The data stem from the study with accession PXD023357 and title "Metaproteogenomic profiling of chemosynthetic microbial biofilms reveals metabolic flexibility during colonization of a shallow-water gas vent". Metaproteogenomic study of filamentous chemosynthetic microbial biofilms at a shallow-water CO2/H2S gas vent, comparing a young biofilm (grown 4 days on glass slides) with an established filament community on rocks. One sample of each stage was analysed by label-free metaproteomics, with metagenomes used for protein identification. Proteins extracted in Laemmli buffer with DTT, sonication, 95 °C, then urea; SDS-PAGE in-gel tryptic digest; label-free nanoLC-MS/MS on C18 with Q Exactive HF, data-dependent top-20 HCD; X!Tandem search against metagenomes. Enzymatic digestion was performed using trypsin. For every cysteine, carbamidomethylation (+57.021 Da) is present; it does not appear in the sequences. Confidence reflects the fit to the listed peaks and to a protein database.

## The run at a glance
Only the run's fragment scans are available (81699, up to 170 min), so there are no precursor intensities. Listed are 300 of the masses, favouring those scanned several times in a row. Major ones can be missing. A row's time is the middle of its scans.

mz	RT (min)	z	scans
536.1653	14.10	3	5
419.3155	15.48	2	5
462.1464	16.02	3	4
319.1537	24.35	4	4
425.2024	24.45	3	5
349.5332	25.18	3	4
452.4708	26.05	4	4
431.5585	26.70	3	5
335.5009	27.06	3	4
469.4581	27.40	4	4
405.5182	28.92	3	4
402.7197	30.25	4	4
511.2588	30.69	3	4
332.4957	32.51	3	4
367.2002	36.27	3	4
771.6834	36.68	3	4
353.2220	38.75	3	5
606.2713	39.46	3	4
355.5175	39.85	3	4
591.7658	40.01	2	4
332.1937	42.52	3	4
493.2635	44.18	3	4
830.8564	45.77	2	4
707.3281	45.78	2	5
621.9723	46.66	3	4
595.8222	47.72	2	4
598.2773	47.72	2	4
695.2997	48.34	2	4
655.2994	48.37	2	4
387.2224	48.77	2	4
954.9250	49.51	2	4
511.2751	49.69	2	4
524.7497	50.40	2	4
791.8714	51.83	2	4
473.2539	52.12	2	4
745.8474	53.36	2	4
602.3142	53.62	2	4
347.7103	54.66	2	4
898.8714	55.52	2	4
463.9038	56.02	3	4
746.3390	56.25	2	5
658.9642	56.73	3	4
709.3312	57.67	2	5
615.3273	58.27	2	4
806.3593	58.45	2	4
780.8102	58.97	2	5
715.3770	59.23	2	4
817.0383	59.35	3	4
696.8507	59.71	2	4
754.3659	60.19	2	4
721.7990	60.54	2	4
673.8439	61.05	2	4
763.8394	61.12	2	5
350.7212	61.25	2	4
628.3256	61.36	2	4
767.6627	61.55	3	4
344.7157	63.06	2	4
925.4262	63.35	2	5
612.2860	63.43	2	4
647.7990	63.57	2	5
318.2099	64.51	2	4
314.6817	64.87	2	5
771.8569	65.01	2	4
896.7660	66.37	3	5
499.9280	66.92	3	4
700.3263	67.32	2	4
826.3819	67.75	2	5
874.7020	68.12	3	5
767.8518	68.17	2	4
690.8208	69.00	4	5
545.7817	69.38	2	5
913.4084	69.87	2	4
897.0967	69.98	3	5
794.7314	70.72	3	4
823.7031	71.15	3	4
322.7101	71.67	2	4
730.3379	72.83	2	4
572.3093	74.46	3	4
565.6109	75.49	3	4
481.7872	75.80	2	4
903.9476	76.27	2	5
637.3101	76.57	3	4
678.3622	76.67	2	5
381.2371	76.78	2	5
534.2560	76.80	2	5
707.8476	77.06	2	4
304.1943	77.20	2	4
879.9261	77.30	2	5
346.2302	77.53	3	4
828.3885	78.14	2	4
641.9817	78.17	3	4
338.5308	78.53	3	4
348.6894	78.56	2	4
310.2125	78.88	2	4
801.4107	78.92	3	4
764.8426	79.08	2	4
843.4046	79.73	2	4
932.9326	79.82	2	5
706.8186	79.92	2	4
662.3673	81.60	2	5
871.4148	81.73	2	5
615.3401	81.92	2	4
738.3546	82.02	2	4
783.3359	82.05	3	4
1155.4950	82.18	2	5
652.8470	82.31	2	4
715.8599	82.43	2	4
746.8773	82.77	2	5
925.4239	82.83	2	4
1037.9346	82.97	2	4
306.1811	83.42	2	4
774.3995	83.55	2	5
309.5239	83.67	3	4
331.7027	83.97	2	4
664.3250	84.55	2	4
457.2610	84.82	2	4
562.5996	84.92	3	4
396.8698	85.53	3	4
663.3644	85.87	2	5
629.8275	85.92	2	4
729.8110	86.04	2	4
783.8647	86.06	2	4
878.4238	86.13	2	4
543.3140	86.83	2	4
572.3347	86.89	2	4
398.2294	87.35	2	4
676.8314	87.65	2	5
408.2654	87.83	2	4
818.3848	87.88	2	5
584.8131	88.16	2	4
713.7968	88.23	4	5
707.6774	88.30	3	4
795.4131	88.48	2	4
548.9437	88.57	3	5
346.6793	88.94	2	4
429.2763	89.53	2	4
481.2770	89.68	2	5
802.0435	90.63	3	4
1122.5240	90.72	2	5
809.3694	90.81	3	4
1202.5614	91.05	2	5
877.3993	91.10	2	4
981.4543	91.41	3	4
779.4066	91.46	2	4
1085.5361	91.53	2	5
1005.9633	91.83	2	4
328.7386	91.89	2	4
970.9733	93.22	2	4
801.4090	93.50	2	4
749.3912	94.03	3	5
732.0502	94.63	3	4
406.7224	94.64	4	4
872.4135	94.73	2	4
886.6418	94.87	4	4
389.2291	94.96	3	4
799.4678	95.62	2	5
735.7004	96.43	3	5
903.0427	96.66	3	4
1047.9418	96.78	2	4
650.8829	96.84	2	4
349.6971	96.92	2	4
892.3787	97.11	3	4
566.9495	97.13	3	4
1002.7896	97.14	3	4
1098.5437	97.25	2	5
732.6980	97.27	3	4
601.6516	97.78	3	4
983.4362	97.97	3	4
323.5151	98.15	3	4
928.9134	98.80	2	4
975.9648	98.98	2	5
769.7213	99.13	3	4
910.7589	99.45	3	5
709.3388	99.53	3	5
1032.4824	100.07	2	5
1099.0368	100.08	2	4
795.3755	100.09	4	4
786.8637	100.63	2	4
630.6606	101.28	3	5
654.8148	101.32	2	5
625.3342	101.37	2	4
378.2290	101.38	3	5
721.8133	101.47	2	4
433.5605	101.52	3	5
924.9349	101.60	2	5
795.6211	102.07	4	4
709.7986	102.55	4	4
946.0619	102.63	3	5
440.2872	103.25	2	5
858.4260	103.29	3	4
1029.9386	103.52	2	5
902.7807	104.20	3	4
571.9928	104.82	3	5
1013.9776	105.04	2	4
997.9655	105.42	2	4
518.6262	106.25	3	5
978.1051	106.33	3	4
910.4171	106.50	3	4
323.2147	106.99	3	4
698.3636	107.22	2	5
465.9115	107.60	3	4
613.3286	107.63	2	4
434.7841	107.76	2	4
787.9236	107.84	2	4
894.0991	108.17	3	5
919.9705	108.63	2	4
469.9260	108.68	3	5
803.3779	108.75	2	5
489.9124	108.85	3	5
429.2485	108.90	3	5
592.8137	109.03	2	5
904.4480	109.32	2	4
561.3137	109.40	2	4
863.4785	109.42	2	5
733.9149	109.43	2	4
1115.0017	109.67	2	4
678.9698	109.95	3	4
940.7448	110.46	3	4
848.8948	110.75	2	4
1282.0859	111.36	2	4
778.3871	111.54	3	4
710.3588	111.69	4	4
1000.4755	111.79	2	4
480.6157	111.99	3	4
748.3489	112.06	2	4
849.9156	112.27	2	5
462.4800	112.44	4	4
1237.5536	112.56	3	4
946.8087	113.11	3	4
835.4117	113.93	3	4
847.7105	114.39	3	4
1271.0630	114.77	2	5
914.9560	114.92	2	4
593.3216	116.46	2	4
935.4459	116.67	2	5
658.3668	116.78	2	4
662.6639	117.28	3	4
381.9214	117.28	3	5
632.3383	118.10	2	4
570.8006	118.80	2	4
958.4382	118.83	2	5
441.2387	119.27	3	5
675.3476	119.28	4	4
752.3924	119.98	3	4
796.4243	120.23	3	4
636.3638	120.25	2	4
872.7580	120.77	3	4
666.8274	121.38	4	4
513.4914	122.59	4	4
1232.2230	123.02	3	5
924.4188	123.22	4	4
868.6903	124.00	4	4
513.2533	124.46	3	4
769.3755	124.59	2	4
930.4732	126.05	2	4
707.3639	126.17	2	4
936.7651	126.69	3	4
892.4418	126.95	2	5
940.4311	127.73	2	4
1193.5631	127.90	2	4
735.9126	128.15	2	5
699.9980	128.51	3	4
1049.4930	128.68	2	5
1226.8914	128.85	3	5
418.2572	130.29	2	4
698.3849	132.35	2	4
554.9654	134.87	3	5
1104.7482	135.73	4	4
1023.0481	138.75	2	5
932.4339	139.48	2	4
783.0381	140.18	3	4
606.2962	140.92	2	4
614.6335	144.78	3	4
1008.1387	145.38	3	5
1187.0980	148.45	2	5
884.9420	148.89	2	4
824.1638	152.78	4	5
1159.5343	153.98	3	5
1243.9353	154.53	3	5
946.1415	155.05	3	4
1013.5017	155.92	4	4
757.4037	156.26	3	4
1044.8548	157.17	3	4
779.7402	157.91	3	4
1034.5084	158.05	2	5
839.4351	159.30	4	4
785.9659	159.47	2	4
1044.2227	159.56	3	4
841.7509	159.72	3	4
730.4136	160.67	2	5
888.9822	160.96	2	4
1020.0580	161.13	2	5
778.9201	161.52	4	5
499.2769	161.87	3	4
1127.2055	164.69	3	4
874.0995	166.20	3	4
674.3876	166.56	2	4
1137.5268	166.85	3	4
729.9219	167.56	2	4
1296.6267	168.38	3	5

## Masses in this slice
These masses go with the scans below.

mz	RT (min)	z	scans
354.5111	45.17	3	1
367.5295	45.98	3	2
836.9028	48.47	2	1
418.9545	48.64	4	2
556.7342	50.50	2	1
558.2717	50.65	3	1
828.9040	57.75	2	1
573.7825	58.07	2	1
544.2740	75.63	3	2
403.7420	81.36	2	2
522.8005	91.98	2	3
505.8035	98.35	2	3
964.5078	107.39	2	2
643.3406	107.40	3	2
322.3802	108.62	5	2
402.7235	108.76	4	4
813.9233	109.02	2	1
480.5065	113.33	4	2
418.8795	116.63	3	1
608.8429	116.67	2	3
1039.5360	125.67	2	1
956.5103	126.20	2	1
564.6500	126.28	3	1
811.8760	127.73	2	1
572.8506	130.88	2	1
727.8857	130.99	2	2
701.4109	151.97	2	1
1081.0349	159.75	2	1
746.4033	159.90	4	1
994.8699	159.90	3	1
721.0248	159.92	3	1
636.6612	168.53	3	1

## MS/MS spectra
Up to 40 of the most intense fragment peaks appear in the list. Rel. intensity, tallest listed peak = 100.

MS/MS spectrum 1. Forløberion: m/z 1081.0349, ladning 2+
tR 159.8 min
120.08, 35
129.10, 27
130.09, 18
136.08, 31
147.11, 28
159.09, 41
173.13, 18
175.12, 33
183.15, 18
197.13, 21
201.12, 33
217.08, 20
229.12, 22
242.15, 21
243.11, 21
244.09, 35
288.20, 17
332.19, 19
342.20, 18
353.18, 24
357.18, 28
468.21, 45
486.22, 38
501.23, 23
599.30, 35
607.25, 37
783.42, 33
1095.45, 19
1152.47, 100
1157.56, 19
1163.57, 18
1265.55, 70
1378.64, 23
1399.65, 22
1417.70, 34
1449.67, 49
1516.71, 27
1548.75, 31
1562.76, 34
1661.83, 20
ID: ELQDIIAILGMDELSEEDK (very strong, 99%)
Assigned peaks:
120.08, 35 = none
129.10, 27 = y1-H2O
130.09, 18 = y1-NH3
136.08, 31 = none
147.11, 28 = y1
159.09, 41 = none
173.13, 18 = int LS-CO
175.12, 33 = none
183.15, 18 = none
197.13, 21 = none
201.12, 33 = int LS
217.08, 20 = int SE
229.12, 22 = int DI
242.15, 21 = int LQ
243.11, 21 = none
244.09, 35 = int QD
288.20, 17 = none
332.19, 19 = none
342.20, 18 = int DII
353.18, 24 = b3-H2O
357.18, 28 = int LQD
468.21, 45 = b4-H2O
486.22, 38 = b4
501.23, 23 = none
599.30, 35 = b5
607.25, 37 = y5
783.42, 33 = b7
1095.45, 19 = y9
1152.47, 100 = y10
1157.56, 19 = none
1163.57, 18 = none
1265.55, 70 = y11
1378.64, 23 = y12
1399.65, 22 = none
1417.70, 34 = none
1449.67, 49 = y13
1516.71, 27 = none
1548.75, 31 = none
1562.76, 34 = y14
1661.83, 20 = none

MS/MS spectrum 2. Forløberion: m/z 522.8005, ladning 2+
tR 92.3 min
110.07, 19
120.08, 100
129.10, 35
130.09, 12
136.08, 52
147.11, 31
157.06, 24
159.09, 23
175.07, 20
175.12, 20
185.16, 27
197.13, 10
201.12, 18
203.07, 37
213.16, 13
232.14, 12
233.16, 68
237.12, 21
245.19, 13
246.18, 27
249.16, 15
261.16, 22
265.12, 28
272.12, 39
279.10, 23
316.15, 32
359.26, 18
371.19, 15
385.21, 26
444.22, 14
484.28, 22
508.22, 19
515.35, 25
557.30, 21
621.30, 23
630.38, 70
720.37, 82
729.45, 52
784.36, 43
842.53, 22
ID: SDLVDGVIVK (very strong, 99%)
Assigned peaks:
110.07, 19 = none
120.08, 100 = none
129.10, 35 = y1-H2O
130.09, 12 = y1-NH3
136.08, 52 = none
147.11, 31 = y1
157.06, 24 = none
159.09, 23 = none
175.07, 20 = a2
175.12, 20 = none
185.16, 27 = none
197.13, 10 = none
201.12, 18 = none
203.07, 37 = b2
213.16, 13 = none
232.14, 12 = none
233.16, 68 = none
237.12, 21 = none
245.19, 13 = none
246.18, 27 = y2
249.16, 15 = none
261.16, 22 = none
265.12, 28 = none
272.12, 39 = int VDG
279.10, 23 = none
316.15, 32 = b3
359.26, 18 = y3
371.19, 15 = int VDGV
385.21, 26 = int LVDG
444.22, 14 = none
484.28, 22 = none
508.22, 19 = none
515.35, 25 = y5
557.30, 21 = none
621.30, 23 = none
630.38, 70 = y6
720.37, 82 = none
729.45, 52 = y7
784.36, 43 = none
842.53, 22 = y8

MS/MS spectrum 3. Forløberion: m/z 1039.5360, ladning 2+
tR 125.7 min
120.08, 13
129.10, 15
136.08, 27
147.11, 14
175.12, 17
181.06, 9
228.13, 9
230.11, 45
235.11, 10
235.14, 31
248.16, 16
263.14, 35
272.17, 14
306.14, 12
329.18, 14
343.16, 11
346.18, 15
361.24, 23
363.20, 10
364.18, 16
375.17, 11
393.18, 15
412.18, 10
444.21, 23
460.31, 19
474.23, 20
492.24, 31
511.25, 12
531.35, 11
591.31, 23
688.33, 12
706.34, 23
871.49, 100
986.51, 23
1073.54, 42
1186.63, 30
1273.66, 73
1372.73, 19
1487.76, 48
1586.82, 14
ID: VYTQVDVSLSDPENAVLTK (very strong, 99%)
Assigned peaks:
120.08, 13 = none
129.10, 15 = y1-H2O
136.08, 27 = imm Y
147.11, 14 = y1
175.12, 17 = none
181.06, 9 = none
228.13, 9 = int QV
230.11, 45 = int TQ
235.11, 10 = none
235.14, 31 = a2
248.16, 16 = y2
263.14, 35 = b2
272.17, 14 = none
306.14, 12 = none
329.18, 14 = int TQV
343.16, 11 = int QVD
346.18, 15 = b3-H2O
361.24, 23 = y3
363.20, 10 = none
364.18, 16 = b3
375.17, 11 = int YTQ-H2O
393.18, 15 = int YTQ
412.18, 10 = int PENA
444.21, 23 = int TQVD
460.31, 19 = y4
474.23, 20 = b4-H2O
492.24, 31 = b4
511.25, 12 = int PENAV
531.35, 11 = y5
591.31, 23 = b5
688.33, 12 = b6-H2O
706.34, 23 = b6
871.49, 100 = y8
986.51, 23 = y9
1073.54, 42 = y10
1186.63, 30 = y11
1273.66, 73 = y12
1372.73, 19 = y13
1487.76, 48 = y14
1586.82, 14 = y15

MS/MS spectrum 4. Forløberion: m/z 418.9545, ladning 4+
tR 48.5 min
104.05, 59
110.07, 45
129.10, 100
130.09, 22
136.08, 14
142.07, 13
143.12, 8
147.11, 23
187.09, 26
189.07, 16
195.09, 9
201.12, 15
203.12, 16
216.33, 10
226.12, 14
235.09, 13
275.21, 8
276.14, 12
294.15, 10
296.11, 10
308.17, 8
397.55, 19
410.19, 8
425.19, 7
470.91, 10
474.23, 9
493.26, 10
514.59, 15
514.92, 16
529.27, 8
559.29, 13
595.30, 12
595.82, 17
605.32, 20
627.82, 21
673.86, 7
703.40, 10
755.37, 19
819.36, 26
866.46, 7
ID: MMGVHGVK[Methyl]PEM[Oxidation]QGNK (very weak, 25%); else other (moderate, 75%)
Assigned peaks:
104.05, 59 = imm M
110.07, 45 = imm H
129.10, 100 = y1-H2O
130.09, 22 = y1-NH3
136.08, 14 = none
142.07, 13 = none
143.12, 8 = none
147.11, 23 = y1
187.09, 26 = none
189.07, 16 = none
195.09, 9 = none
201.12, 15 = none
203.12, 16 = none
216.33, 10 = none
226.12, 14 = none
235.09, 13 = a2
275.21, 8 = none
276.14, 12 = none
294.15, 10 = int GVH
296.11, 10 = none
308.17, 8 = none
397.55, 19 = none
410.19, 8 = y7++
425.19, 7 = int MGVH
470.91, 10 = y13+++
474.23, 9 = none
493.26, 10 = none
514.59, 15 = y14+++
514.92, 16 = y14+++ 13C
529.27, 8 = y5-CH4SO
559.29, 13 = y10++
595.30, 12 = none
595.82, 17 = y11-CH4SO++
605.32, 20 = none
627.82, 21 = y11++
673.86, 7 = none
703.40, 10 = none
755.37, 19 = y7-CH4SO
819.36, 26 = y7
866.46, 7 = none

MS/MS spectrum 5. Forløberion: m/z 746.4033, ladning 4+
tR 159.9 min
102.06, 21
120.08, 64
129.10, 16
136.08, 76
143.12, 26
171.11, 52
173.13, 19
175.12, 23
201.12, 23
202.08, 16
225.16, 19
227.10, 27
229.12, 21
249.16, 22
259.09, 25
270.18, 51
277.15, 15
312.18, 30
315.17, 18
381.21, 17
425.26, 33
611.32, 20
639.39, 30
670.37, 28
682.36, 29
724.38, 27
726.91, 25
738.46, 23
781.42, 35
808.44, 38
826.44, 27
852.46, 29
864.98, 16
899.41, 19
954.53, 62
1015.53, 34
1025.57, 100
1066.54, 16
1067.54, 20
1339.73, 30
ID: unknown

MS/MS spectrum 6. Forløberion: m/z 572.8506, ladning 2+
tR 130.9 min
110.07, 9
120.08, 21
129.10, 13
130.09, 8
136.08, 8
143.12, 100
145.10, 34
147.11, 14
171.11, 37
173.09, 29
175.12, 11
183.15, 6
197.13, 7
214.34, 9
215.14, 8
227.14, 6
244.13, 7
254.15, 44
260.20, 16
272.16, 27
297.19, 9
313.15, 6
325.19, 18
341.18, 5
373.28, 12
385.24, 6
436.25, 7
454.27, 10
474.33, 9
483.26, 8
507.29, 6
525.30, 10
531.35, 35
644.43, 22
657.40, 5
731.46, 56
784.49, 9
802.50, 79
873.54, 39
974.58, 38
ID: GITAASIGTLLK (moderate, 80%); else GITAASIGTILK (very weak, 15%)
The I/L forms fit the peaks equally well.
Assigned peaks (best match):
110.07, 9 = none
120.08, 21 = none
129.10, 13 = y1-H2O
130.09, 8 = y1-NH3
136.08, 8 = none
143.12, 100 = a2
145.10, 34 = int TA-CO
147.11, 14 = y1
171.11, 37 = b2
173.09, 29 = int TA
175.12, 11 = none
183.15, 6 = none
197.13, 7 = int IT-H2O
214.34, 9 = none
215.14, 8 = int IT
227.14, 6 = none
244.13, 7 = int TAA
254.15, 44 = b3-H2O
260.20, 16 = y2
272.16, 27 = b3
297.19, 9 = none
313.15, 6 = none
325.19, 18 = b4-H2O
341.18, 5 = none
373.28, 12 = y3
385.24, 6 = int IGTL
436.25, 7 = none
454.27, 10 = none
474.33, 9 = y4
483.26, 8 = b6-H2O
507.29, 6 = none
525.30, 10 = none
531.35, 35 = y5
644.43, 22 = y6
657.40, 5 = none
731.46, 56 = y7
784.49, 9 = y8-H2O
802.50, 79 = y8
873.54, 39 = y9
974.58, 38 = y10

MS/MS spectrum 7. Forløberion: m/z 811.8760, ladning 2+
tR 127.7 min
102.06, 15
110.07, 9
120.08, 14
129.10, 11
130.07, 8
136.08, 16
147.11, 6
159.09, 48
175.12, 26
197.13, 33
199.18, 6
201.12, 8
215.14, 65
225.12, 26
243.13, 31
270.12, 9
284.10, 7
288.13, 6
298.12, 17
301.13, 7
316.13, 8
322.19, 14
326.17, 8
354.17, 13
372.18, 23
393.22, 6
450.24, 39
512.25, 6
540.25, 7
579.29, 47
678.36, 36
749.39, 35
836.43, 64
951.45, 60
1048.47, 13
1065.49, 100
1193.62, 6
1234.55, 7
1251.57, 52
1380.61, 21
ID: ELEWNDSAVEGAFR (very strong, 99%)
Assigned peaks:
102.06, 15 = a1
110.07, 9 = none
120.08, 14 = imm F
129.10, 11 = none
130.07, 8 = none
136.08, 16 = none
147.11, 6 = none
159.09, 48 = imm W
175.12, 26 = y1
197.13, 33 = none
199.18, 6 = none
201.12, 8 = none
215.14, 65 = a2
225.12, 26 = b2-H2O
243.13, 31 = b2
270.12, 9 = none
284.10, 7 = none
288.13, 6 = int EW-CO
298.12, 17 = int EW-H2O
301.13, 7 = int WN
316.13, 8 = int EW
322.19, 14 = y2
326.17, 8 = none
354.17, 13 = b3-H2O
372.18, 23 = b3
393.22, 6 = y3
450.24, 39 = y4
512.25, 6 = none
540.25, 7 = b4-H2O
579.29, 47 = y5
678.36, 36 = y6
749.39, 35 = y7
836.43, 64 = y8
951.45, 60 = y9
1048.47, 13 = y10-NH3
1065.49, 100 = y10
1193.62, 6 = none
1234.55, 7 = y11-NH3
1251.57, 52 = y11
1380.61, 21 = y12

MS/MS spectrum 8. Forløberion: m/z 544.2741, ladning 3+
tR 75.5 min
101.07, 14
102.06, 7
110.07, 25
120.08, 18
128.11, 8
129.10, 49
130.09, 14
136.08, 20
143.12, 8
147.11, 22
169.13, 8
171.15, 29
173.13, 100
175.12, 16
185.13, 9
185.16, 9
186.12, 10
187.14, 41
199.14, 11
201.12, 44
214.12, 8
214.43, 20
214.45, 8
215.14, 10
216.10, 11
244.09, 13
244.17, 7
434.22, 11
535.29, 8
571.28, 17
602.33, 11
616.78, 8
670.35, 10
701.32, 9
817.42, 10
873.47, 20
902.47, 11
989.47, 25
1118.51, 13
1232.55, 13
ID: TVVVNEGDFVHTGEK (very strong, 99%)
Assigned peaks:
101.07, 14 = none
102.06, 7 = imm E
110.07, 25 = imm H
120.08, 18 = imm F
128.11, 8 = none
129.10, 49 = y1-H2O
130.09, 14 = y1-NH3
136.08, 20 = none
143.12, 8 = none
147.11, 22 = y1
169.13, 8 = none
171.15, 29 = int VV-CO
173.13, 100 = a2
175.12, 16 = none
185.13, 9 = none
185.16, 9 = none
186.12, 10 = int VN-CO
187.14, 41 = none
199.14, 11 = int VV
201.12, 44 = b2
214.12, 8 = int VN
214.43, 20 = none
214.45, 8 = none
215.14, 10 = none
216.10, 11 = int NE-CO
244.09, 13 = int NE
244.17, 7 = none
434.22, 11 = y4
535.29, 8 = none
571.28, 17 = y5
602.33, 11 = none
616.78, 8 = y11++
670.35, 10 = y6
701.32, 9 = none
817.42, 10 = y7
873.47, 20 = none
902.47, 11 = none
989.47, 25 = y9
1118.51, 13 = y10
1232.55, 13 = y11

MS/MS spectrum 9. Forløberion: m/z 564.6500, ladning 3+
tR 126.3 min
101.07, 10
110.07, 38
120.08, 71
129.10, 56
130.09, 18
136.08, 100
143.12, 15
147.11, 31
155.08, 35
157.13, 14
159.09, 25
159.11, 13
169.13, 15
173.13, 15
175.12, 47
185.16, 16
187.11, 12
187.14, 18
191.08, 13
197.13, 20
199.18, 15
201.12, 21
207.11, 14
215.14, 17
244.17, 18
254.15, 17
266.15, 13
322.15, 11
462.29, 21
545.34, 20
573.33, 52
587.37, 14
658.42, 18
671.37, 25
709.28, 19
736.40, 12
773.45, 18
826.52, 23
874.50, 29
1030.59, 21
ID: KNN[Deamidated]LLSITAYPSTLR (weak, 40%); else KN[Deamidated]NLLSITAYPSTLR (weak, 40%); else other (very weak, 20%)
The fragments leave the site open.
Assigned peaks (best match):
101.07, 10 = none
110.07, 38 = none
120.08, 71 = none
129.10, 56 = none
130.09, 18 = none
136.08, 100 = imm Y
143.12, 15 = none
147.11, 31 = none
155.08, 35 = none
157.13, 14 = none
159.09, 25 = none
159.11, 13 = none
169.13, 15 = none
173.13, 15 = none
175.12, 47 = y1
185.16, 16 = none
187.11, 12 = none
187.14, 18 = none
191.08, 13 = none
197.13, 20 = none
199.18, 15 = none
201.12, 21 = none
207.11, 14 = none
215.14, 17 = none
244.17, 18 = none
254.15, 17 = none
266.15, 13 = none
322.15, 11 = none
462.29, 21 = none
545.34, 20 = none
573.33, 52 = y5
587.37, 14 = none
658.42, 18 = none
671.37, 25 = b6
709.28, 19 = none
736.40, 12 = y6
773.45, 18 = none
826.52, 23 = none
874.50, 29 = none
1030.59, 21 = none

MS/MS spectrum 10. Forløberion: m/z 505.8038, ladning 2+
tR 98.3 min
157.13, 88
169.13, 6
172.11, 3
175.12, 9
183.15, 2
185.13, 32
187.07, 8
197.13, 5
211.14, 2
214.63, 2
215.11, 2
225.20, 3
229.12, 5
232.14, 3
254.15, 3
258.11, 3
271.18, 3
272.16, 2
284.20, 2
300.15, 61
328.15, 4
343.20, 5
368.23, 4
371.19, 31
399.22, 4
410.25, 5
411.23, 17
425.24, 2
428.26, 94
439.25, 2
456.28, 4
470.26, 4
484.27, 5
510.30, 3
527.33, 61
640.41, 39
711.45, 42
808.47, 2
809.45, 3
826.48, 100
ID: AIDALVPVGR (very strong, 99%)
Assigned peaks:
157.13, 88 = a2
169.13, 6 = int VP-CO
172.11, 3 = none
175.12, 9 = y1
183.15, 2 = none
185.13, 32 = b2
187.07, 8 = int DA
197.13, 5 = int VP
211.14, 2 = none
214.63, 2 = none
215.11, 2 = y2-NH3
225.20, 3 = none
229.12, 5 = int ID
232.14, 3 = y2
254.15, 3 = int PVG
258.11, 3 = none
271.18, 3 = none
272.16, 2 = a3
284.20, 2 = int ALV
300.15, 61 = b3
328.15, 4 = none
343.20, 5 = a4
368.23, 4 = none
371.19, 31 = b4
399.22, 4 = int DALV
410.25, 5 = y4-H2O
411.23, 17 = y4-NH3
425.24, 2 = none
428.26, 94 = y4
439.25, 2 = none
456.28, 4 = a5
470.26, 4 = none
484.27, 5 = b5
510.30, 3 = y5-NH3
527.33, 61 = y5
640.41, 39 = y6
711.45, 42 = y7
808.47, 2 = y8-H2O
809.45, 3 = y8-NH3
826.48, 100 = y8

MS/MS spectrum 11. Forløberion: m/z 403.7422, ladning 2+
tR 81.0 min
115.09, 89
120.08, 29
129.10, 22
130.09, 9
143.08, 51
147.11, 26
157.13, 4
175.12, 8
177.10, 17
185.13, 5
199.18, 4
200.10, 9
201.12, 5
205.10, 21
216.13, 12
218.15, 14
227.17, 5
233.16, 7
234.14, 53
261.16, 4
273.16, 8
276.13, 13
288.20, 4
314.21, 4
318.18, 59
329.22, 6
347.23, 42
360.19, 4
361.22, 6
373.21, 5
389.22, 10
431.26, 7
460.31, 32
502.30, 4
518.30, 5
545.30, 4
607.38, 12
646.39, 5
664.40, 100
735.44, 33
ID: AAGFLLSK (very strong, 99%)
Assigned peaks:
115.09, 89 = a2
120.08, 29 = imm F
129.10, 22 = y1-H2O
130.09, 9 = y1-NH3
143.08, 51 = b2
147.11, 26 = y1
157.13, 4 = none
175.12, 8 = none
177.10, 17 = int GF-CO
185.13, 5 = none
199.18, 4 = int LL-CO
200.10, 9 = b3
201.12, 5 = int LS
205.10, 21 = int GF
216.13, 12 = y2-H2O
218.15, 14 = none
227.17, 5 = int LL
233.16, 7 = int FL-CO
234.14, 53 = y2
261.16, 4 = int FL
273.16, 8 = none
276.13, 13 = int AGF
288.20, 4 = none
314.21, 4 = int LLS
318.18, 59 = int GFL
329.22, 6 = y3-H2O
347.23, 42 = y3
360.19, 4 = none
361.22, 6 = none
373.21, 5 = none
389.22, 10 = int AGFL
431.26, 7 = int GFLL
460.31, 32 = y4
502.30, 4 = none
518.30, 5 = none
545.30, 4 = none
607.38, 12 = y5
646.39, 5 = y6-H2O
664.40, 100 = y6
735.44, 33 = y7

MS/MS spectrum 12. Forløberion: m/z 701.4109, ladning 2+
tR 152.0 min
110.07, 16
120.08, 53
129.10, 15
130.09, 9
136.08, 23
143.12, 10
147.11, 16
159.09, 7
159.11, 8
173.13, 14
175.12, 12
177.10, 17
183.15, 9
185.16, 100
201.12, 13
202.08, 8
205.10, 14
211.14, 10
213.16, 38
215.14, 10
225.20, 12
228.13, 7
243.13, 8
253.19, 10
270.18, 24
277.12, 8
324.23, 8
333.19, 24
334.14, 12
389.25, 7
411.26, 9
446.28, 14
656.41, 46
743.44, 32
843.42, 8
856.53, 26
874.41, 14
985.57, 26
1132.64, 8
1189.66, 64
ID: IVGFELSPILWK (very strong, 99%)
Assigned peaks:
110.07, 16 = none
120.08, 53 = imm F
129.10, 15 = y1-H2O
130.09, 9 = y1-NH3
136.08, 23 = none
143.12, 10 = none
147.11, 16 = y1
159.09, 7 = imm W
159.11, 8 = none
173.13, 14 = int LS-CO
175.12, 12 = none
177.10, 17 = int GF-CO
183.15, 9 = int PI-CO
185.16, 100 = a2
201.12, 13 = int LS
202.08, 8 = none
205.10, 14 = int GF
211.14, 10 = int PI
213.16, 38 = b2
215.14, 10 = int EL-CO
225.20, 12 = none
228.13, 7 = none
243.13, 8 = int EL
253.19, 10 = none
270.18, 24 = b3
277.12, 8 = int FE
324.23, 8 = int PIL
333.19, 24 = y2
334.14, 12 = int GFE
389.25, 7 = none
411.26, 9 = int LSPI
446.28, 14 = y3
656.41, 46 = y5
743.44, 32 = y6
843.42, 8 = none
856.53, 26 = y7
874.41, 14 = none
985.57, 26 = y8
1132.64, 8 = y9
1189.66, 64 = y10

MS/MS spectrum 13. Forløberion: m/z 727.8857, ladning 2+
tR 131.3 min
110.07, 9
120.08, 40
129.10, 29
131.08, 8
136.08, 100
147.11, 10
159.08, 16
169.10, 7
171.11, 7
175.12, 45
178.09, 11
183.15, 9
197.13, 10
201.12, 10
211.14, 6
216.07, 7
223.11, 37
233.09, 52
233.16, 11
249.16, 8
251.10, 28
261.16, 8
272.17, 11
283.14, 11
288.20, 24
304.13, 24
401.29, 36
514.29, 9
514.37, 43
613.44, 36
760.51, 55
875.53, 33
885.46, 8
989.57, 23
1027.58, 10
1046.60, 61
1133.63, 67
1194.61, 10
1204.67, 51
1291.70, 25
ID: YSASGNDFVIIIR (very strong, 99%)
Assigned peaks:
110.07, 9 = none
120.08, 40 = imm F
129.10, 29 = none
131.08, 8 = int SA-CO
136.08, 100 = imm Y
147.11, 10 = none
159.08, 16 = int SA
169.10, 7 = none
171.11, 7 = none
175.12, 45 = y1
178.09, 11 = none
183.15, 9 = none
197.13, 10 = none
201.12, 10 = none
211.14, 6 = none
216.07, 7 = none
223.11, 37 = a2
233.09, 52 = b2-H2O
233.16, 11 = none
249.16, 8 = none
251.10, 28 = b2
261.16, 8 = none
272.17, 11 = none
283.14, 11 = none
288.20, 24 = y2
304.13, 24 = b3-H2O
401.29, 36 = y3
514.29, 9 = none
514.37, 43 = y4
613.44, 36 = y5
760.51, 55 = y6
875.53, 33 = y7
885.46, 8 = none
989.57, 23 = y8
1027.58, 10 = none
1046.60, 61 = y9
1133.63, 67 = y10
1194.61, 10 = none
1204.67, 51 = y11
1291.70, 25 = y12

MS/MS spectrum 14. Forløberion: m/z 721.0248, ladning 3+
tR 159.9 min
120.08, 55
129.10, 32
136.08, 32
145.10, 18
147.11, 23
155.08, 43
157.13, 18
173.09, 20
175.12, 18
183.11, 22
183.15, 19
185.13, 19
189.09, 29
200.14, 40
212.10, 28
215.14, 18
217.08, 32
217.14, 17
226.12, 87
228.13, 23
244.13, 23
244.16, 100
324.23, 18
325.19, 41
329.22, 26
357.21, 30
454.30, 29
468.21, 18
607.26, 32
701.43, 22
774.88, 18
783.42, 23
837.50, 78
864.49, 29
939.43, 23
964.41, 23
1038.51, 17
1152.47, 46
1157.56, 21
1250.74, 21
Same neutral mass as scan 1, in a different charge state and at about the same time. Recurring here: that scan's b7, y1, y5 and y10.
ID: ELQDIIAILGMDELSEEDK (strong, 90%)
Assigned peaks:
120.08, 55 = none
129.10, 32 = y1-H2O
136.08, 32 = none
145.10, 18 = none
147.11, 23 = y1
155.08, 43 = none
157.13, 18 = none
173.09, 20 = none
175.12, 18 = none
183.11, 22 = none
183.15, 19 = none
185.13, 19 = none
189.09, 29 = none
200.14, 40 = none
212.10, 28 = none
215.14, 18 = a2
217.08, 32 = none
217.14, 17 = none
226.12, 87 = none
228.13, 23 = none
244.13, 23 = y2-H2O
244.16, 100 = none
324.23, 18 = none
325.19, 41 = none
329.22, 26 = none
357.21, 30 = none
454.30, 29 = none
468.21, 18 = b4-H2O
607.26, 32 = y5
701.43, 22 = none
774.88, 18 = none
783.42, 23 = b7
837.50, 78 = none
864.49, 29 = none
939.43, 23 = none
964.41, 23 = y8
1038.51, 17 = none
1152.47, 46 = y10
1157.56, 21 = none
1250.74, 21 = none

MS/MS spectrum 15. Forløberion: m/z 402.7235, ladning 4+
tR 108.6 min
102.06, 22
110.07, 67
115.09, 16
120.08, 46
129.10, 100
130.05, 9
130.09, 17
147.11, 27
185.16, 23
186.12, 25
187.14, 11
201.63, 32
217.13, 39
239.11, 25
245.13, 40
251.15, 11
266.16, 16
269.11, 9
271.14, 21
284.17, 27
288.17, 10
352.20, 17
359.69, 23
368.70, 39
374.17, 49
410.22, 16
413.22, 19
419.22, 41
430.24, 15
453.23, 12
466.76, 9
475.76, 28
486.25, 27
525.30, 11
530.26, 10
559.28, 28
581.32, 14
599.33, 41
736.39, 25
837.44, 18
ID: GKPFEVLTHLAMHK (very strong, 99%)
Assigned peaks:
102.06, 22 = imm E
110.07, 67 = imm H
115.09, 16 = none
120.08, 46 = imm F
129.10, 100 = y1-H2O
130.05, 9 = none
130.09, 17 = y1-NH3
147.11, 27 = y1
185.16, 23 = none
186.12, 25 = b2
187.14, 11 = none
201.63, 32 = none
217.13, 39 = int PF-CO
239.11, 25 = int TH
245.13, 40 = int PF
251.15, 11 = int HL
266.16, 16 = y2-H2O
269.11, 9 = int MH
271.14, 21 = b5-H2O++
284.17, 27 = y2
288.17, 10 = none
352.20, 17 = int LTH
359.69, 23 = none
368.70, 39 = y6++
374.17, 49 = int PFE
410.22, 16 = y7-H2O++
413.22, 19 = b4-NH3
419.22, 41 = y7++
430.24, 15 = b4
453.23, 12 = int HLAM
466.76, 9 = y8-H2O++
475.76, 28 = y8++
486.25, 27 = y4
525.30, 11 = y9++
530.26, 10 = none
559.28, 28 = b5
581.32, 14 = none
599.33, 41 = y5
736.39, 25 = y6
837.44, 18 = y7

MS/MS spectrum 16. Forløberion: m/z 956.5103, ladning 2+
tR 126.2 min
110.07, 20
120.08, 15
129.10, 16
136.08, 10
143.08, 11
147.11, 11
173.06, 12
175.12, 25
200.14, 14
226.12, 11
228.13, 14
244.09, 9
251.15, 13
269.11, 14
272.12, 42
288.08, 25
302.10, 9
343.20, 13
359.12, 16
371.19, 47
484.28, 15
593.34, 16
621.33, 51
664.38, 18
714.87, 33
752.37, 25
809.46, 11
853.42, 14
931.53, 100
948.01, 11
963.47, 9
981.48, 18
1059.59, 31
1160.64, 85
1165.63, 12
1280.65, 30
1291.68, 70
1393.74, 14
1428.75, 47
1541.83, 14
ID: AAEVLHMTQPAVTFQIR (very strong, 99%)
Assigned peaks:
110.07, 20 = imm H
120.08, 15 = imm F
129.10, 16 = none
136.08, 10 = none
143.08, 11 = b2
147.11, 11 = none
173.06, 12 = none
175.12, 25 = y1
200.14, 14 = none
226.12, 11 = int QP
228.13, 14 = none
244.09, 9 = none
251.15, 13 = int LH
269.11, 14 = int HM
272.12, 42 = b3
288.08, 25 = none
302.10, 9 = none
343.20, 13 = a4
359.12, 16 = none
371.19, 47 = b4
484.28, 15 = b5
593.34, 16 = a6
621.33, 51 = b6
664.38, 18 = y5
714.87, 33 = y12++
752.37, 25 = b7
809.46, 11 = none
853.42, 14 = b8
931.53, 100 = y8
948.01, 11 = none
963.47, 9 = b9-H2O
981.48, 18 = b9
1059.59, 31 = y9
1160.64, 85 = y10
1165.63, 12 = none
1280.65, 30 = none
1291.68, 70 = y11
1393.74, 14 = none
1428.75, 47 = y12
1541.83, 14 = y13

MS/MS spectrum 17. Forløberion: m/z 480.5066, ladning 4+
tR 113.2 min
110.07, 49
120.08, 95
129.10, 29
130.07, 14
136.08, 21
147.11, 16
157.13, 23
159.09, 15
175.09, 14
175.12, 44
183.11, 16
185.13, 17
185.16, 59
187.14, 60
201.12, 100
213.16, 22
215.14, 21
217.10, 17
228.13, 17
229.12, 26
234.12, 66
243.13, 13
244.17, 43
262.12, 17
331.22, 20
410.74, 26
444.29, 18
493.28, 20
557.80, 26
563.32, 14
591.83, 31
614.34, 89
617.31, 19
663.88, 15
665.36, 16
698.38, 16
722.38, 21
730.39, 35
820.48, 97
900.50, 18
ID: NFTLNFGPAHPAAHGVLR (strong, 90%)
Assigned peaks:
110.07, 49 = imm H
120.08, 95 = imm F
129.10, 29 = none
130.07, 14 = none
136.08, 21 = none
147.11, 16 = none
157.13, 23 = none
159.09, 15 = none
175.09, 14 = none
175.12, 44 = y1
183.11, 16 = none
185.13, 17 = none
185.16, 59 = none
187.14, 60 = none
201.12, 100 = none
213.16, 22 = none
215.14, 21 = none
217.10, 17 = none
228.13, 17 = none
229.12, 26 = none
234.12, 66 = a2
243.13, 13 = none
244.17, 43 = none
262.12, 17 = b2
331.22, 20 = none
410.74, 26 = y8++
444.29, 18 = y4
493.28, 20 = none
557.80, 26 = none
563.32, 14 = y11++
591.83, 31 = y12++
614.34, 89 = none
617.31, 19 = none
663.88, 15 = none
665.36, 16 = y13++
698.38, 16 = none
722.38, 21 = y14++
730.39, 35 = none
820.48, 97 = y8
900.50, 18 = none

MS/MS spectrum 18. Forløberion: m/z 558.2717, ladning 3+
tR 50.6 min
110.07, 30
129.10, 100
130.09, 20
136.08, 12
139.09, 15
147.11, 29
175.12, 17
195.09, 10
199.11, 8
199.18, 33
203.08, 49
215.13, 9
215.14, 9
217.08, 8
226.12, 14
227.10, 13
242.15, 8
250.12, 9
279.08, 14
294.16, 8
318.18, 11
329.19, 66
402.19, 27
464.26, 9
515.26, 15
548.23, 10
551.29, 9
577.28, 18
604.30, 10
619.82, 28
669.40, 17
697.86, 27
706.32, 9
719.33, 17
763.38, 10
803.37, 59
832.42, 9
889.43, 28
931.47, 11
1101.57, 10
ID: M[Oxidation]MGVHGVK[Methyl]PEMQGNK (weak, 45%); else MM[Oxidation]GVHGVK[Methyl]PEMQGNK (very weak, 10%); else other (weak, 45%)
The fragments leave the site open.
Assigned peaks (best match):
110.07, 30 = imm H
129.10, 100 = y1-H2O
130.09, 20 = y1-NH3
136.08, 12 = none
139.09, 15 = none
147.11, 29 = y1
175.12, 17 = none
195.09, 10 = none
199.11, 8 = none
199.18, 33 = none
203.08, 49 = none
215.13, 9 = none
215.14, 9 = none
217.08, 8 = none
226.12, 14 = none
227.10, 13 = none
242.15, 8 = none
250.12, 9 = none
279.08, 14 = b2
294.16, 8 = int GVH
318.18, 11 = y3
329.19, 66 = none
402.19, 27 = y7++
464.26, 9 = none
515.26, 15 = none
548.23, 10 = none
551.29, 9 = y10++
577.28, 18 = y5
604.30, 10 = none
619.82, 28 = y11++
669.40, 17 = none
697.86, 27 = y13++
706.32, 9 = y6
719.33, 17 = none
763.38, 10 = y14++
803.37, 59 = y7
832.42, 9 = none
889.43, 28 = none
931.47, 11 = none
1101.57, 10 = y10

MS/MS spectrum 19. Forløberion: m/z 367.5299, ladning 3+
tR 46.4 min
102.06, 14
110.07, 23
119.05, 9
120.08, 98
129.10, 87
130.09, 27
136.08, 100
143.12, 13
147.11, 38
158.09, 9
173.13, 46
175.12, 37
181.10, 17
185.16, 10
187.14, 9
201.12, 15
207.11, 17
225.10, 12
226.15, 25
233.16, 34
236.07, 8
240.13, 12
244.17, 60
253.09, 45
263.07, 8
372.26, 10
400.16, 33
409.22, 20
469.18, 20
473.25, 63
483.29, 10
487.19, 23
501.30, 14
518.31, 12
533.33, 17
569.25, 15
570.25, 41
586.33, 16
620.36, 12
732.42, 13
ID: DHFSLEKPK (very strong, 99%)
Assigned peaks:
102.06, 14 = imm E
110.07, 23 = imm H
119.05, 9 = none
120.08, 98 = imm F
129.10, 87 = y1-H2O
130.09, 27 = y1-NH3
136.08, 100 = none
143.12, 13 = none
147.11, 38 = y1
158.09, 9 = none
173.13, 46 = none
175.12, 37 = none
181.10, 17 = none
185.16, 10 = none
187.14, 9 = none
201.12, 15 = none
207.11, 17 = none
225.10, 12 = a2
226.15, 25 = y2-H2O
233.16, 34 = none
236.07, 8 = none
240.13, 12 = none
244.17, 60 = y2
253.09, 45 = b2
263.07, 8 = none
372.26, 10 = y3
400.16, 33 = b3
409.22, 20 = none
469.18, 20 = b4-H2O
473.25, 63 = none
483.29, 10 = y4-H2O
487.19, 23 = b4
501.30, 14 = y4
518.31, 12 = none
533.33, 17 = none
569.25, 15 = none
570.25, 41 = none
586.33, 16 = none
620.36, 12 = none
732.42, 13 = none

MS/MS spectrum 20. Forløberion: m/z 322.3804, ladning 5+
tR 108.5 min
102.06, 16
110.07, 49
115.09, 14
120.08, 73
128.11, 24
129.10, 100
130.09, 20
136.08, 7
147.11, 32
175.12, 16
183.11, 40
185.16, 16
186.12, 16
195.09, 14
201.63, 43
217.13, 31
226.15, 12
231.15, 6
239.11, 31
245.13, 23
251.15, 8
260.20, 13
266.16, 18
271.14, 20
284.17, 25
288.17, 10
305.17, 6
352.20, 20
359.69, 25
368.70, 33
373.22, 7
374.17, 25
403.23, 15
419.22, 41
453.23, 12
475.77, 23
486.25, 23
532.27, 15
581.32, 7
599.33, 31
Same neutral mass as scan 15, in a different charge state and at about the same time. Shared peaks include scan 15's b2, y1, y2, y4, y5, y6++, y7++ and y8++.
ID: GKPFEVLTHLAMHK (very strong, 99%)
Assigned peaks:
102.06, 16 = imm E
110.07, 49 = imm H
115.09, 14 = none
120.08, 73 = imm F
128.11, 24 = none
129.10, 100 = y1-H2O
130.09, 20 = y1-NH3
136.08, 7 = none
147.11, 32 = y1
175.12, 16 = none
183.11, 40 = none
185.16, 16 = none
186.12, 16 = b2
195.09, 14 = none
201.63, 43 = none
217.13, 31 = int PF-CO
226.15, 12 = int KP
231.15, 6 = none
239.11, 31 = int TH
245.13, 23 = int PF
251.15, 8 = int HL
260.20, 13 = none
266.16, 18 = y2-H2O
271.14, 20 = b5-H2O++
284.17, 25 = y2
288.17, 10 = none
305.17, 6 = none
352.20, 20 = int LTH
359.69, 25 = none
368.70, 33 = y6++
373.22, 7 = int KPF
374.17, 25 = int PFE
403.23, 15 = none
419.22, 41 = y7++
453.23, 12 = int HLAM
475.77, 23 = y8++
486.25, 23 = y4
532.27, 15 = none
581.32, 7 = none
599.33, 31 = y5

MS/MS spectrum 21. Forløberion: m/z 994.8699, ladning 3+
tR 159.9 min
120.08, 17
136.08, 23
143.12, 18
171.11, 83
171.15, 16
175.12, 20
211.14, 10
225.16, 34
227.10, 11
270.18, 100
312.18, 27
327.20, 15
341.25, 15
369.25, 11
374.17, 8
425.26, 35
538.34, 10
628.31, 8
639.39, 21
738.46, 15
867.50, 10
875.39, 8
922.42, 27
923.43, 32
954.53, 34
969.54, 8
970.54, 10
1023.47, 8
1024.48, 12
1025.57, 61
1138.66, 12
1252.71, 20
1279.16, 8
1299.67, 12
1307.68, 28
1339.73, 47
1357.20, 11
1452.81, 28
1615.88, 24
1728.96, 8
ID: none found

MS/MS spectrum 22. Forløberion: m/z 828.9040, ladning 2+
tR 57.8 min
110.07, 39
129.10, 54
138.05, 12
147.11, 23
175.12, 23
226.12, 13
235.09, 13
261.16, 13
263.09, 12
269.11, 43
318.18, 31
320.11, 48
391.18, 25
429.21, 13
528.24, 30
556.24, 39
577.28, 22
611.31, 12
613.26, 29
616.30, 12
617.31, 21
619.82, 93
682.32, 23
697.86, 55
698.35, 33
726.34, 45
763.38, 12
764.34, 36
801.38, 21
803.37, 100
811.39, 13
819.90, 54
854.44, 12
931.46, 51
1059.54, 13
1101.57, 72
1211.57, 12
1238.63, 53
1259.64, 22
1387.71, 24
ID: unassigned

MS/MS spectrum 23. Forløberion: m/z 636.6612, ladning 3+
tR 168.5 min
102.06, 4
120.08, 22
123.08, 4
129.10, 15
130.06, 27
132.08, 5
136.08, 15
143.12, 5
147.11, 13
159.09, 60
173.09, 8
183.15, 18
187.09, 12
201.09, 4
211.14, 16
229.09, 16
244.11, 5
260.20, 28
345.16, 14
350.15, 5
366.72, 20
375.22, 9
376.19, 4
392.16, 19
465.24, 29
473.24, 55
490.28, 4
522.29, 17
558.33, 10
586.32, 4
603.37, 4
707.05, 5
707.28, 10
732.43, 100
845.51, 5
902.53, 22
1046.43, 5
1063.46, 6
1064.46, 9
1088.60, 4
ID: NNYWELWGLPLFDIK (very strong, 99%)
Assigned peaks:
102.06, 4 = imm E
120.08, 22 = imm F
123.08, 4 = none
129.10, 15 = y1-H2O
130.06, 27 = none
132.08, 5 = none
136.08, 15 = imm Y
143.12, 5 = none
147.11, 13 = y1
159.09, 60 = imm W
173.09, 8 = none
183.15, 18 = int LP-CO
187.09, 12 = none
201.09, 4 = none
211.14, 16 = int LP
229.09, 16 = b2
244.11, 5 = int WG
260.20, 28 = y2
345.16, 14 = none
350.15, 5 = int YW
366.72, 20 = y6++
375.22, 9 = y3
376.19, 4 = int LFD
392.16, 19 = b3
465.24, 29 = none
473.24, 55 = int PLFD
490.28, 4 = none
522.29, 17 = y4
558.33, 10 = none
586.32, 4 = int PLFDI
603.37, 4 = none
707.05, 5 = none
707.28, 10 = b5
732.43, 100 = y6
845.51, 5 = y7
902.53, 22 = y8
1046.43, 5 = b8-NH3
1063.46, 6 = b8
1064.46, 9 = none
1088.60, 4 = none

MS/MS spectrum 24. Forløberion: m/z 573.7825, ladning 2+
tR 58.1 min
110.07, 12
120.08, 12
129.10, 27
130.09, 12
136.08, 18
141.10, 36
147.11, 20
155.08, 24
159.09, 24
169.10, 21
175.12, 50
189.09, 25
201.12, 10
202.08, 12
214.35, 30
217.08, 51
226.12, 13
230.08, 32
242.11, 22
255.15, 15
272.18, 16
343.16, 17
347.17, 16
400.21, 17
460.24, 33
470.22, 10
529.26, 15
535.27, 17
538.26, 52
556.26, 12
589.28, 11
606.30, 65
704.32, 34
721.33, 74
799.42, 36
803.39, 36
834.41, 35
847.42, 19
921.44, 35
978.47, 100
ID: APGSLDASCIR (very strong, 99%)
Assigned peaks:
110.07, 12 = none
120.08, 12 = none
129.10, 27 = none
130.09, 12 = none
136.08, 18 = none
141.10, 36 = a2
147.11, 20 = none
155.08, 24 = int PG
159.09, 24 = none
169.10, 21 = b2
175.12, 50 = y1
189.09, 25 = none
201.12, 10 = int SL
202.08, 12 = none
214.35, 30 = none
217.08, 51 = none
226.12, 13 = b3
230.08, 32 = none
242.11, 22 = int PGS
255.15, 15 = none
272.18, 16 = none
343.16, 17 = none
347.17, 16 = none
400.21, 17 = none
460.24, 33 = none
470.22, 10 = int PGSLD
529.26, 15 = y10-H2O++
535.27, 17 = y4
538.26, 52 = y10++
556.26, 12 = none
589.28, 11 = y5-NH3
606.30, 65 = y5
704.32, 34 = none
721.33, 74 = y6
799.42, 36 = none
803.39, 36 = none
834.41, 35 = y7
847.42, 19 = none
921.44, 35 = y8
978.47, 100 = y9

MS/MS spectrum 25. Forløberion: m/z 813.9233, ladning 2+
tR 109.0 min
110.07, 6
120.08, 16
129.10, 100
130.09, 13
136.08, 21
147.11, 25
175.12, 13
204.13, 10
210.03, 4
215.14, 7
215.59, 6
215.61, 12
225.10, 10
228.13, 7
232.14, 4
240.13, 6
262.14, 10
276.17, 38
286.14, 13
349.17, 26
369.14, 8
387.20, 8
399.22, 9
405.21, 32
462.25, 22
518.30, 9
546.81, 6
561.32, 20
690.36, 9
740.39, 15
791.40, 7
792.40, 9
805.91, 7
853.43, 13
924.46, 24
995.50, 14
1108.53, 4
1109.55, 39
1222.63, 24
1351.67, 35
ID: FKEINAAYEVLSDK (very strong, 99%)
Assigned peaks:
110.07, 6 = none
120.08, 16 = imm F
129.10, 100 = y1-H2O
130.09, 13 = y1-NH3
136.08, 21 = imm Y
147.11, 25 = y1
175.12, 13 = none
204.13, 10 = none
210.03, 4 = none
215.14, 7 = none
215.59, 6 = none
215.61, 12 = none
225.10, 10 = none
228.13, 7 = int IN
232.14, 4 = none
240.13, 6 = none
262.14, 10 = y2
276.17, 38 = b2
286.14, 13 = none
349.17, 26 = y3
369.14, 8 = none
387.20, 8 = b3-H2O
399.22, 9 = none
405.21, 32 = b3
462.25, 22 = y4
518.30, 9 = b4
546.81, 6 = none
561.32, 20 = y5
690.36, 9 = y6
740.39, 15 = y13++
791.40, 7 = none
792.40, 9 = none
805.91, 7 = none
853.43, 13 = y7
924.46, 24 = y8
995.50, 14 = y9
1108.53, 4 = none
1109.55, 39 = y10
1222.63, 24 = y11
1351.67, 35 = y12

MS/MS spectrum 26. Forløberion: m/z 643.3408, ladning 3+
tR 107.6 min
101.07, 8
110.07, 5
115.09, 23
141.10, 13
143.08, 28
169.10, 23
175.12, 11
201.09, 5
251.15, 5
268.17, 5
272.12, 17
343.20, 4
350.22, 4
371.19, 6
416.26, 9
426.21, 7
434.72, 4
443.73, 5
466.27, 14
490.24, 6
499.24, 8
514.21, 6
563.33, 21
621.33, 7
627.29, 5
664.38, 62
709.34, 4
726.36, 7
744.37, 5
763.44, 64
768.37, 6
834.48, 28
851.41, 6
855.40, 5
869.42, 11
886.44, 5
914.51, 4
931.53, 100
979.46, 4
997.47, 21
Relative to scan 16, the neutral mass is about 15.99 Da heavier. Recurring here: scan 16's b2, b3, b4, b6, y1, y5 and y8. Moved by the same mass: that scan's b7 to 768.37, b8 to 869.42, b9 to 997.47.
ID: AAEVLHM[Oxidation]TQPAVTFQIR (very strong, 99%)
Assigned peaks:
101.07, 8 = imm Q
110.07, 5 = imm H
115.09, 23 = a2
141.10, 13 = int PA-CO
143.08, 28 = b2
169.10, 23 = int PA
175.12, 11 = y1
201.09, 5 = int AE
251.15, 5 = int LH
268.17, 5 = int PAV
272.12, 17 = b3
343.20, 4 = a4
350.22, 4 = int VLH
371.19, 6 = b4
416.26, 9 = y3
426.21, 7 = b8-H2O++
434.72, 4 = none
443.73, 5 = none
466.27, 14 = y8++
490.24, 6 = b9-H2O++
499.24, 8 = b9++
514.21, 6 = int HM[Oxidation]TQ
563.33, 21 = y4
621.33, 7 = b6
627.29, 5 = none
664.38, 62 = y5
709.34, 4 = none
726.36, 7 = none
744.37, 5 = none
763.44, 64 = y6
768.37, 6 = b7
834.48, 28 = y7
851.41, 6 = b8-H2O
855.40, 5 = none
869.42, 11 = b8
886.44, 5 = none
914.51, 4 = y8-NH3
931.53, 100 = y8
979.46, 4 = b9-H2O
997.47, 21 = b9

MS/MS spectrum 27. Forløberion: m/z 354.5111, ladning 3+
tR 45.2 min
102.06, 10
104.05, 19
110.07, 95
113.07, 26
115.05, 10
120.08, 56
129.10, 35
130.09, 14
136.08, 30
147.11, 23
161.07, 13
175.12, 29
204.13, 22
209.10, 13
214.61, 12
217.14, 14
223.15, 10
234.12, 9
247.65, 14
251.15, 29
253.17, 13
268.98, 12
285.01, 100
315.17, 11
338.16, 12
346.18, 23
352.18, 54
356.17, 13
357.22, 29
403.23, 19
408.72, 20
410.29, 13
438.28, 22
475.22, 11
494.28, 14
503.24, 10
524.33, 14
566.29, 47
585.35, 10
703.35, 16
ID: GGMLHYAQGK (very strong, 99%)
Assigned peaks:
102.06, 10 = none
104.05, 19 = imm M
110.07, 95 = imm H
113.07, 26 = none
115.05, 10 = b2
120.08, 56 = none
129.10, 35 = y1-H2O
130.09, 14 = y1-NH3
136.08, 30 = imm Y
147.11, 23 = y1
161.07, 13 = none
175.12, 29 = none
204.13, 22 = y2
209.10, 13 = none
214.61, 12 = none
217.14, 14 = none
223.15, 10 = int LH-CO
234.12, 9 = none
247.65, 14 = none
251.15, 29 = int LH
253.17, 13 = none
268.98, 12 = none
285.01, 100 = none
315.17, 11 = y3-NH3
338.16, 12 = none
346.18, 23 = none
352.18, 54 = y6++
356.17, 13 = none
357.22, 29 = none
403.23, 19 = y4
408.72, 20 = y7++
410.29, 13 = none
438.28, 22 = none
475.22, 11 = none
494.28, 14 = none
503.24, 10 = none
524.33, 14 = none
566.29, 47 = y5
585.35, 10 = none
703.35, 16 = y6

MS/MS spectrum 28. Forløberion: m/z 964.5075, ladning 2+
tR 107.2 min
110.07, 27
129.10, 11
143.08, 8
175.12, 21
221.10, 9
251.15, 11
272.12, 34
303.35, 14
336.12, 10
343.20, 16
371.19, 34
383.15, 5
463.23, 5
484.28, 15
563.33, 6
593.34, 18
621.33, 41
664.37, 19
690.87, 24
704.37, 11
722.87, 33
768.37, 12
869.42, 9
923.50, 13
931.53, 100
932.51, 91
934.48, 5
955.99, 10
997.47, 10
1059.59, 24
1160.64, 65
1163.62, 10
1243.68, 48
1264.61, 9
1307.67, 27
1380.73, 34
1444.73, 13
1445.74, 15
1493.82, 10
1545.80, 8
The same neutral mass as scan 26, in a different charge state and at about the same time. Recurring here: that scan's b6, b7, b8, b9, y1, y4, y5 and y8.
ID: AAEVLHM[Oxidation]TQPAVTFQIR (very strong, 99%)
Assigned peaks:
110.07, 27 = imm H
129.10, 11 = none
143.08, 8 = b2
175.12, 21 = y1
221.10, 9 = none
251.15, 11 = int LH
272.12, 34 = b3
303.35, 14 = none
336.12, 10 = none
343.20, 16 = a4
371.19, 34 = b4
383.15, 5 = none
463.23, 5 = none
484.28, 15 = b5
563.33, 6 = y4
593.34, 18 = a6
621.33, 41 = b6
664.37, 19 = y5
690.87, 24 = y12-CH4SO++
704.37, 11 = b7-CH4SO
722.87, 33 = y12++
768.37, 12 = b7
869.42, 9 = b8
923.50, 13 = none
931.53, 100 = y8
932.51, 91 = prec-CH4SO++
934.48, 5 = none
955.99, 10 = prec-NH3++
997.47, 10 = b9
1059.59, 24 = y9
1160.64, 65 = y10
1163.62, 10 = none
1243.68, 48 = y11-CH4SO
1264.61, 9 = none
1307.67, 27 = y11
1380.73, 34 = y12-CH4SO
1444.73, 13 = y12
1445.74, 15 = y12 13C
1493.82, 10 = y13-CH4SO
1545.80, 8 = none

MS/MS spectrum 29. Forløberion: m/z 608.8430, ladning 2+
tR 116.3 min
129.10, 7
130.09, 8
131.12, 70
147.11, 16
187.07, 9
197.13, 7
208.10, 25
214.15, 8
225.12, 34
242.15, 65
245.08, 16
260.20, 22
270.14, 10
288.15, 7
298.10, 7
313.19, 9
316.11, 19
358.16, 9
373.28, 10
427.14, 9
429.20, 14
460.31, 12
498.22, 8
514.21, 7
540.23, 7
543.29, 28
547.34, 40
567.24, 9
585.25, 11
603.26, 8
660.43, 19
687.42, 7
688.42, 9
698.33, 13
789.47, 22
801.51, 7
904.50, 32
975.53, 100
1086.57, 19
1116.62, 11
ID: LQADEISSIIK (strong, 85%); else IQADEISSIIK (very weak, 15%)
The I/L forms fit the peaks equally well.
Assigned peaks (best match):
129.10, 7 = y1-H2O
130.09, 8 = y1-NH3
131.12, 70 = none
147.11, 16 = y1
187.07, 9 = int AD
197.13, 7 = none
208.10, 25 = none
214.15, 8 = a2
225.12, 34 = b2-NH3
242.15, 65 = b2
245.08, 16 = int DE
260.20, 22 = y2
270.14, 10 = int ISS-H2O
288.15, 7 = int ISS
298.10, 7 = int ADE-H2O
313.19, 9 = b3
316.11, 19 = int ADE
358.16, 9 = int DEI
373.28, 10 = y3
427.14, 9 = none
429.20, 14 = int ADEI
460.31, 12 = y4
498.22, 8 = none
514.21, 7 = none
540.23, 7 = b5-NH3
543.29, 28 = y10-H2O++
547.34, 40 = y5
567.24, 9 = none
585.25, 11 = none
603.26, 8 = none
660.43, 19 = y6
687.42, 7 = none
688.42, 9 = none
698.33, 13 = none
789.47, 22 = y7
801.51, 7 = none
904.50, 32 = y8
975.53, 100 = y9
1086.57, 19 = y10-NH3
1116.62, 11 = none

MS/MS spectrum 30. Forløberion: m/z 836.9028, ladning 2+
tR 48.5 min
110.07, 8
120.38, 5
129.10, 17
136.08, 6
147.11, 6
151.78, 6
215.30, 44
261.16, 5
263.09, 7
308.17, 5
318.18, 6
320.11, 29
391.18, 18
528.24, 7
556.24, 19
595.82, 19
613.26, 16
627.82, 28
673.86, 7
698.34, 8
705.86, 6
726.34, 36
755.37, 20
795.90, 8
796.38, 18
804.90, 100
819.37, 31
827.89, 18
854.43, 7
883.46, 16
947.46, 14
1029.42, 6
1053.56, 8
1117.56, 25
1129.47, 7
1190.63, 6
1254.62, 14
ID: no peptide assigned

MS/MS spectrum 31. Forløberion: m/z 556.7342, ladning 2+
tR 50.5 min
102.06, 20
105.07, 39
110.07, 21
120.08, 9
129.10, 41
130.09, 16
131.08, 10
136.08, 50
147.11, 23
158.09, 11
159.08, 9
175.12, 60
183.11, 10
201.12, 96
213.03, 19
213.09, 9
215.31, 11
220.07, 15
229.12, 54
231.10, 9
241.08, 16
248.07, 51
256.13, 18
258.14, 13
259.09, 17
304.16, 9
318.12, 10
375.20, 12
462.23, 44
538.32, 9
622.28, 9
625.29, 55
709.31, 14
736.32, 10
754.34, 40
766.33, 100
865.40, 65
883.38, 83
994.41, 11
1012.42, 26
ID: SCVGSTWCR (strong, 95%)
Assigned peaks:
102.06, 20 = none
105.07, 39 = none
110.07, 21 = none
120.08, 9 = none
129.10, 41 = none
130.09, 16 = none
131.08, 10 = none
136.08, 50 = none
147.11, 23 = none
158.09, 11 = y1-NH3
159.08, 9 = none
175.12, 60 = y1
183.11, 10 = none
201.12, 96 = none
213.03, 19 = none
213.09, 9 = none
215.31, 11 = none
220.07, 15 = a2
229.12, 54 = none
231.10, 9 = none
241.08, 16 = none
248.07, 51 = b2
256.13, 18 = none
258.14, 13 = none
259.09, 17 = none
304.16, 9 = none
318.12, 10 = y2-NH3
375.20, 12 = none
462.23, 44 = none
538.32, 9 = none
622.28, 9 = y4
625.29, 55 = none
709.31, 14 = y5
736.32, 10 = none
754.34, 40 = none
766.33, 100 = y6
865.40, 65 = y7
883.38, 83 = none
994.41, 11 = none
1012.42, 26 = none

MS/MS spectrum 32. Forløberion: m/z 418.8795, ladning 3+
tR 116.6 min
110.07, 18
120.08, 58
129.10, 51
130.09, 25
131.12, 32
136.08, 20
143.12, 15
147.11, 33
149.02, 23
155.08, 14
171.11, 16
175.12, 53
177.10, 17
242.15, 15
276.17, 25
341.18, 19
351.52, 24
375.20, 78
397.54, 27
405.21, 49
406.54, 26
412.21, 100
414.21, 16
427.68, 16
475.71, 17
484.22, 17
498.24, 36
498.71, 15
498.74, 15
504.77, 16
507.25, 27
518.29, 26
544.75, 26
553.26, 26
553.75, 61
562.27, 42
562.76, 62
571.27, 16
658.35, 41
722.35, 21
ID: LQADEISSIIK + a calcium ion in place of two protons (+37.947 Da) (site open) (very weak, 35%); else other (moderate, 65%)
Assigned peaks:
110.07, 18 = none
120.08, 58 = none
129.10, 51 = y1-H2O
130.09, 25 = y1-NH3
131.12, 32 = none
136.08, 20 = none
143.12, 15 = none
147.11, 33 = y1
149.02, 23 = none
155.08, 14 = none
171.11, 16 = none
175.12, 53 = none
177.10, 17 = none
242.15, 15 = b2
276.17, 25 = none
341.18, 19 = none
351.52, 24 = none
375.20, 78 = none
397.54, 27 = none
405.21, 49 = y7-H2O++
406.54, 26 = none
412.21, 100 = none
414.21, 16 = y7++
427.68, 16 = none
475.71, 17 = none
484.22, 17 = none
498.24, 36 = y9-H2O++
498.71, 15 = none
498.74, 15 = y9-NH3++
504.77, 16 = none
507.25, 27 = y9++
518.29, 26 = none
544.75, 26 = none
553.26, 26 = none
553.75, 61 = none
562.27, 42 = y10-H2O++
562.76, 62 = y10-NH3++
571.27, 16 = y10++
658.35, 41 = none
722.35, 21 = none

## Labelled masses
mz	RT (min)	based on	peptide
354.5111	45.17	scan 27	GGMLHYAQGK
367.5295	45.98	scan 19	DHFSLEKPK
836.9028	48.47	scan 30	no label
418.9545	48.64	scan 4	MMGVHGVK[Methyl]PEM[Oxidation]QGNK (only a guess)
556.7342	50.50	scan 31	SCVGSTWCR
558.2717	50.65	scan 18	M[Oxidation]MGVHGVK[Methyl]PEMQGNK (only a guess)
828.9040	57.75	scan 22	no label
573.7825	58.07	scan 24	APGSLDASCIR
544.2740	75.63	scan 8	TVVVNEGDFVHTGEK
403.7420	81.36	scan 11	AAGFLLSK
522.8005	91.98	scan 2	SDLVDGVIVK
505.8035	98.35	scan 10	AIDALVPVGR
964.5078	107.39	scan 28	AAEVLHM[Oxidation]TQPAVTFQIR
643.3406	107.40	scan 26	AAEVLHM[Oxidation]TQPAVTFQIR
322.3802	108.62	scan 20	GKPFEVLTHLAMHK
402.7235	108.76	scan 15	GKPFEVLTHLAMHK
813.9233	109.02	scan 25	FKEINAAYEVLSDK
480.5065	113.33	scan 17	NFTLNFGPAHPAAHGVLR
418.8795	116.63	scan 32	LQADEISSIIK, carrying a calcium ion in place of two protons (+37.947 Da) at an undetermined site (only a guess)
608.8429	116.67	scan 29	LQADEISSIIK
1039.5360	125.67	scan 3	VYTQVDVSLSDPENAVLTK
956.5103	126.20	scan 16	AAEVLHMTQPAVTFQIR
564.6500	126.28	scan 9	KNN[Deamidated]LLSITAYPSTLR (only a guess)
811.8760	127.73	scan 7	ELEWNDSAVEGAFR
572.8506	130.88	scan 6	GITAASIGTLLK (I or L uncertain)
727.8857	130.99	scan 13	YSASGNDFVIIIR
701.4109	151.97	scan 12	IVGFELSPILWK
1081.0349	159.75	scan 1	ELQDIIAILGMDELSEEDK
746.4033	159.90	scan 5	no label
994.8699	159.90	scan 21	no label
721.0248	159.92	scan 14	ELQDIIAILGMDELSEEDK
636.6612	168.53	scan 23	NNYWELWGLPLFDIK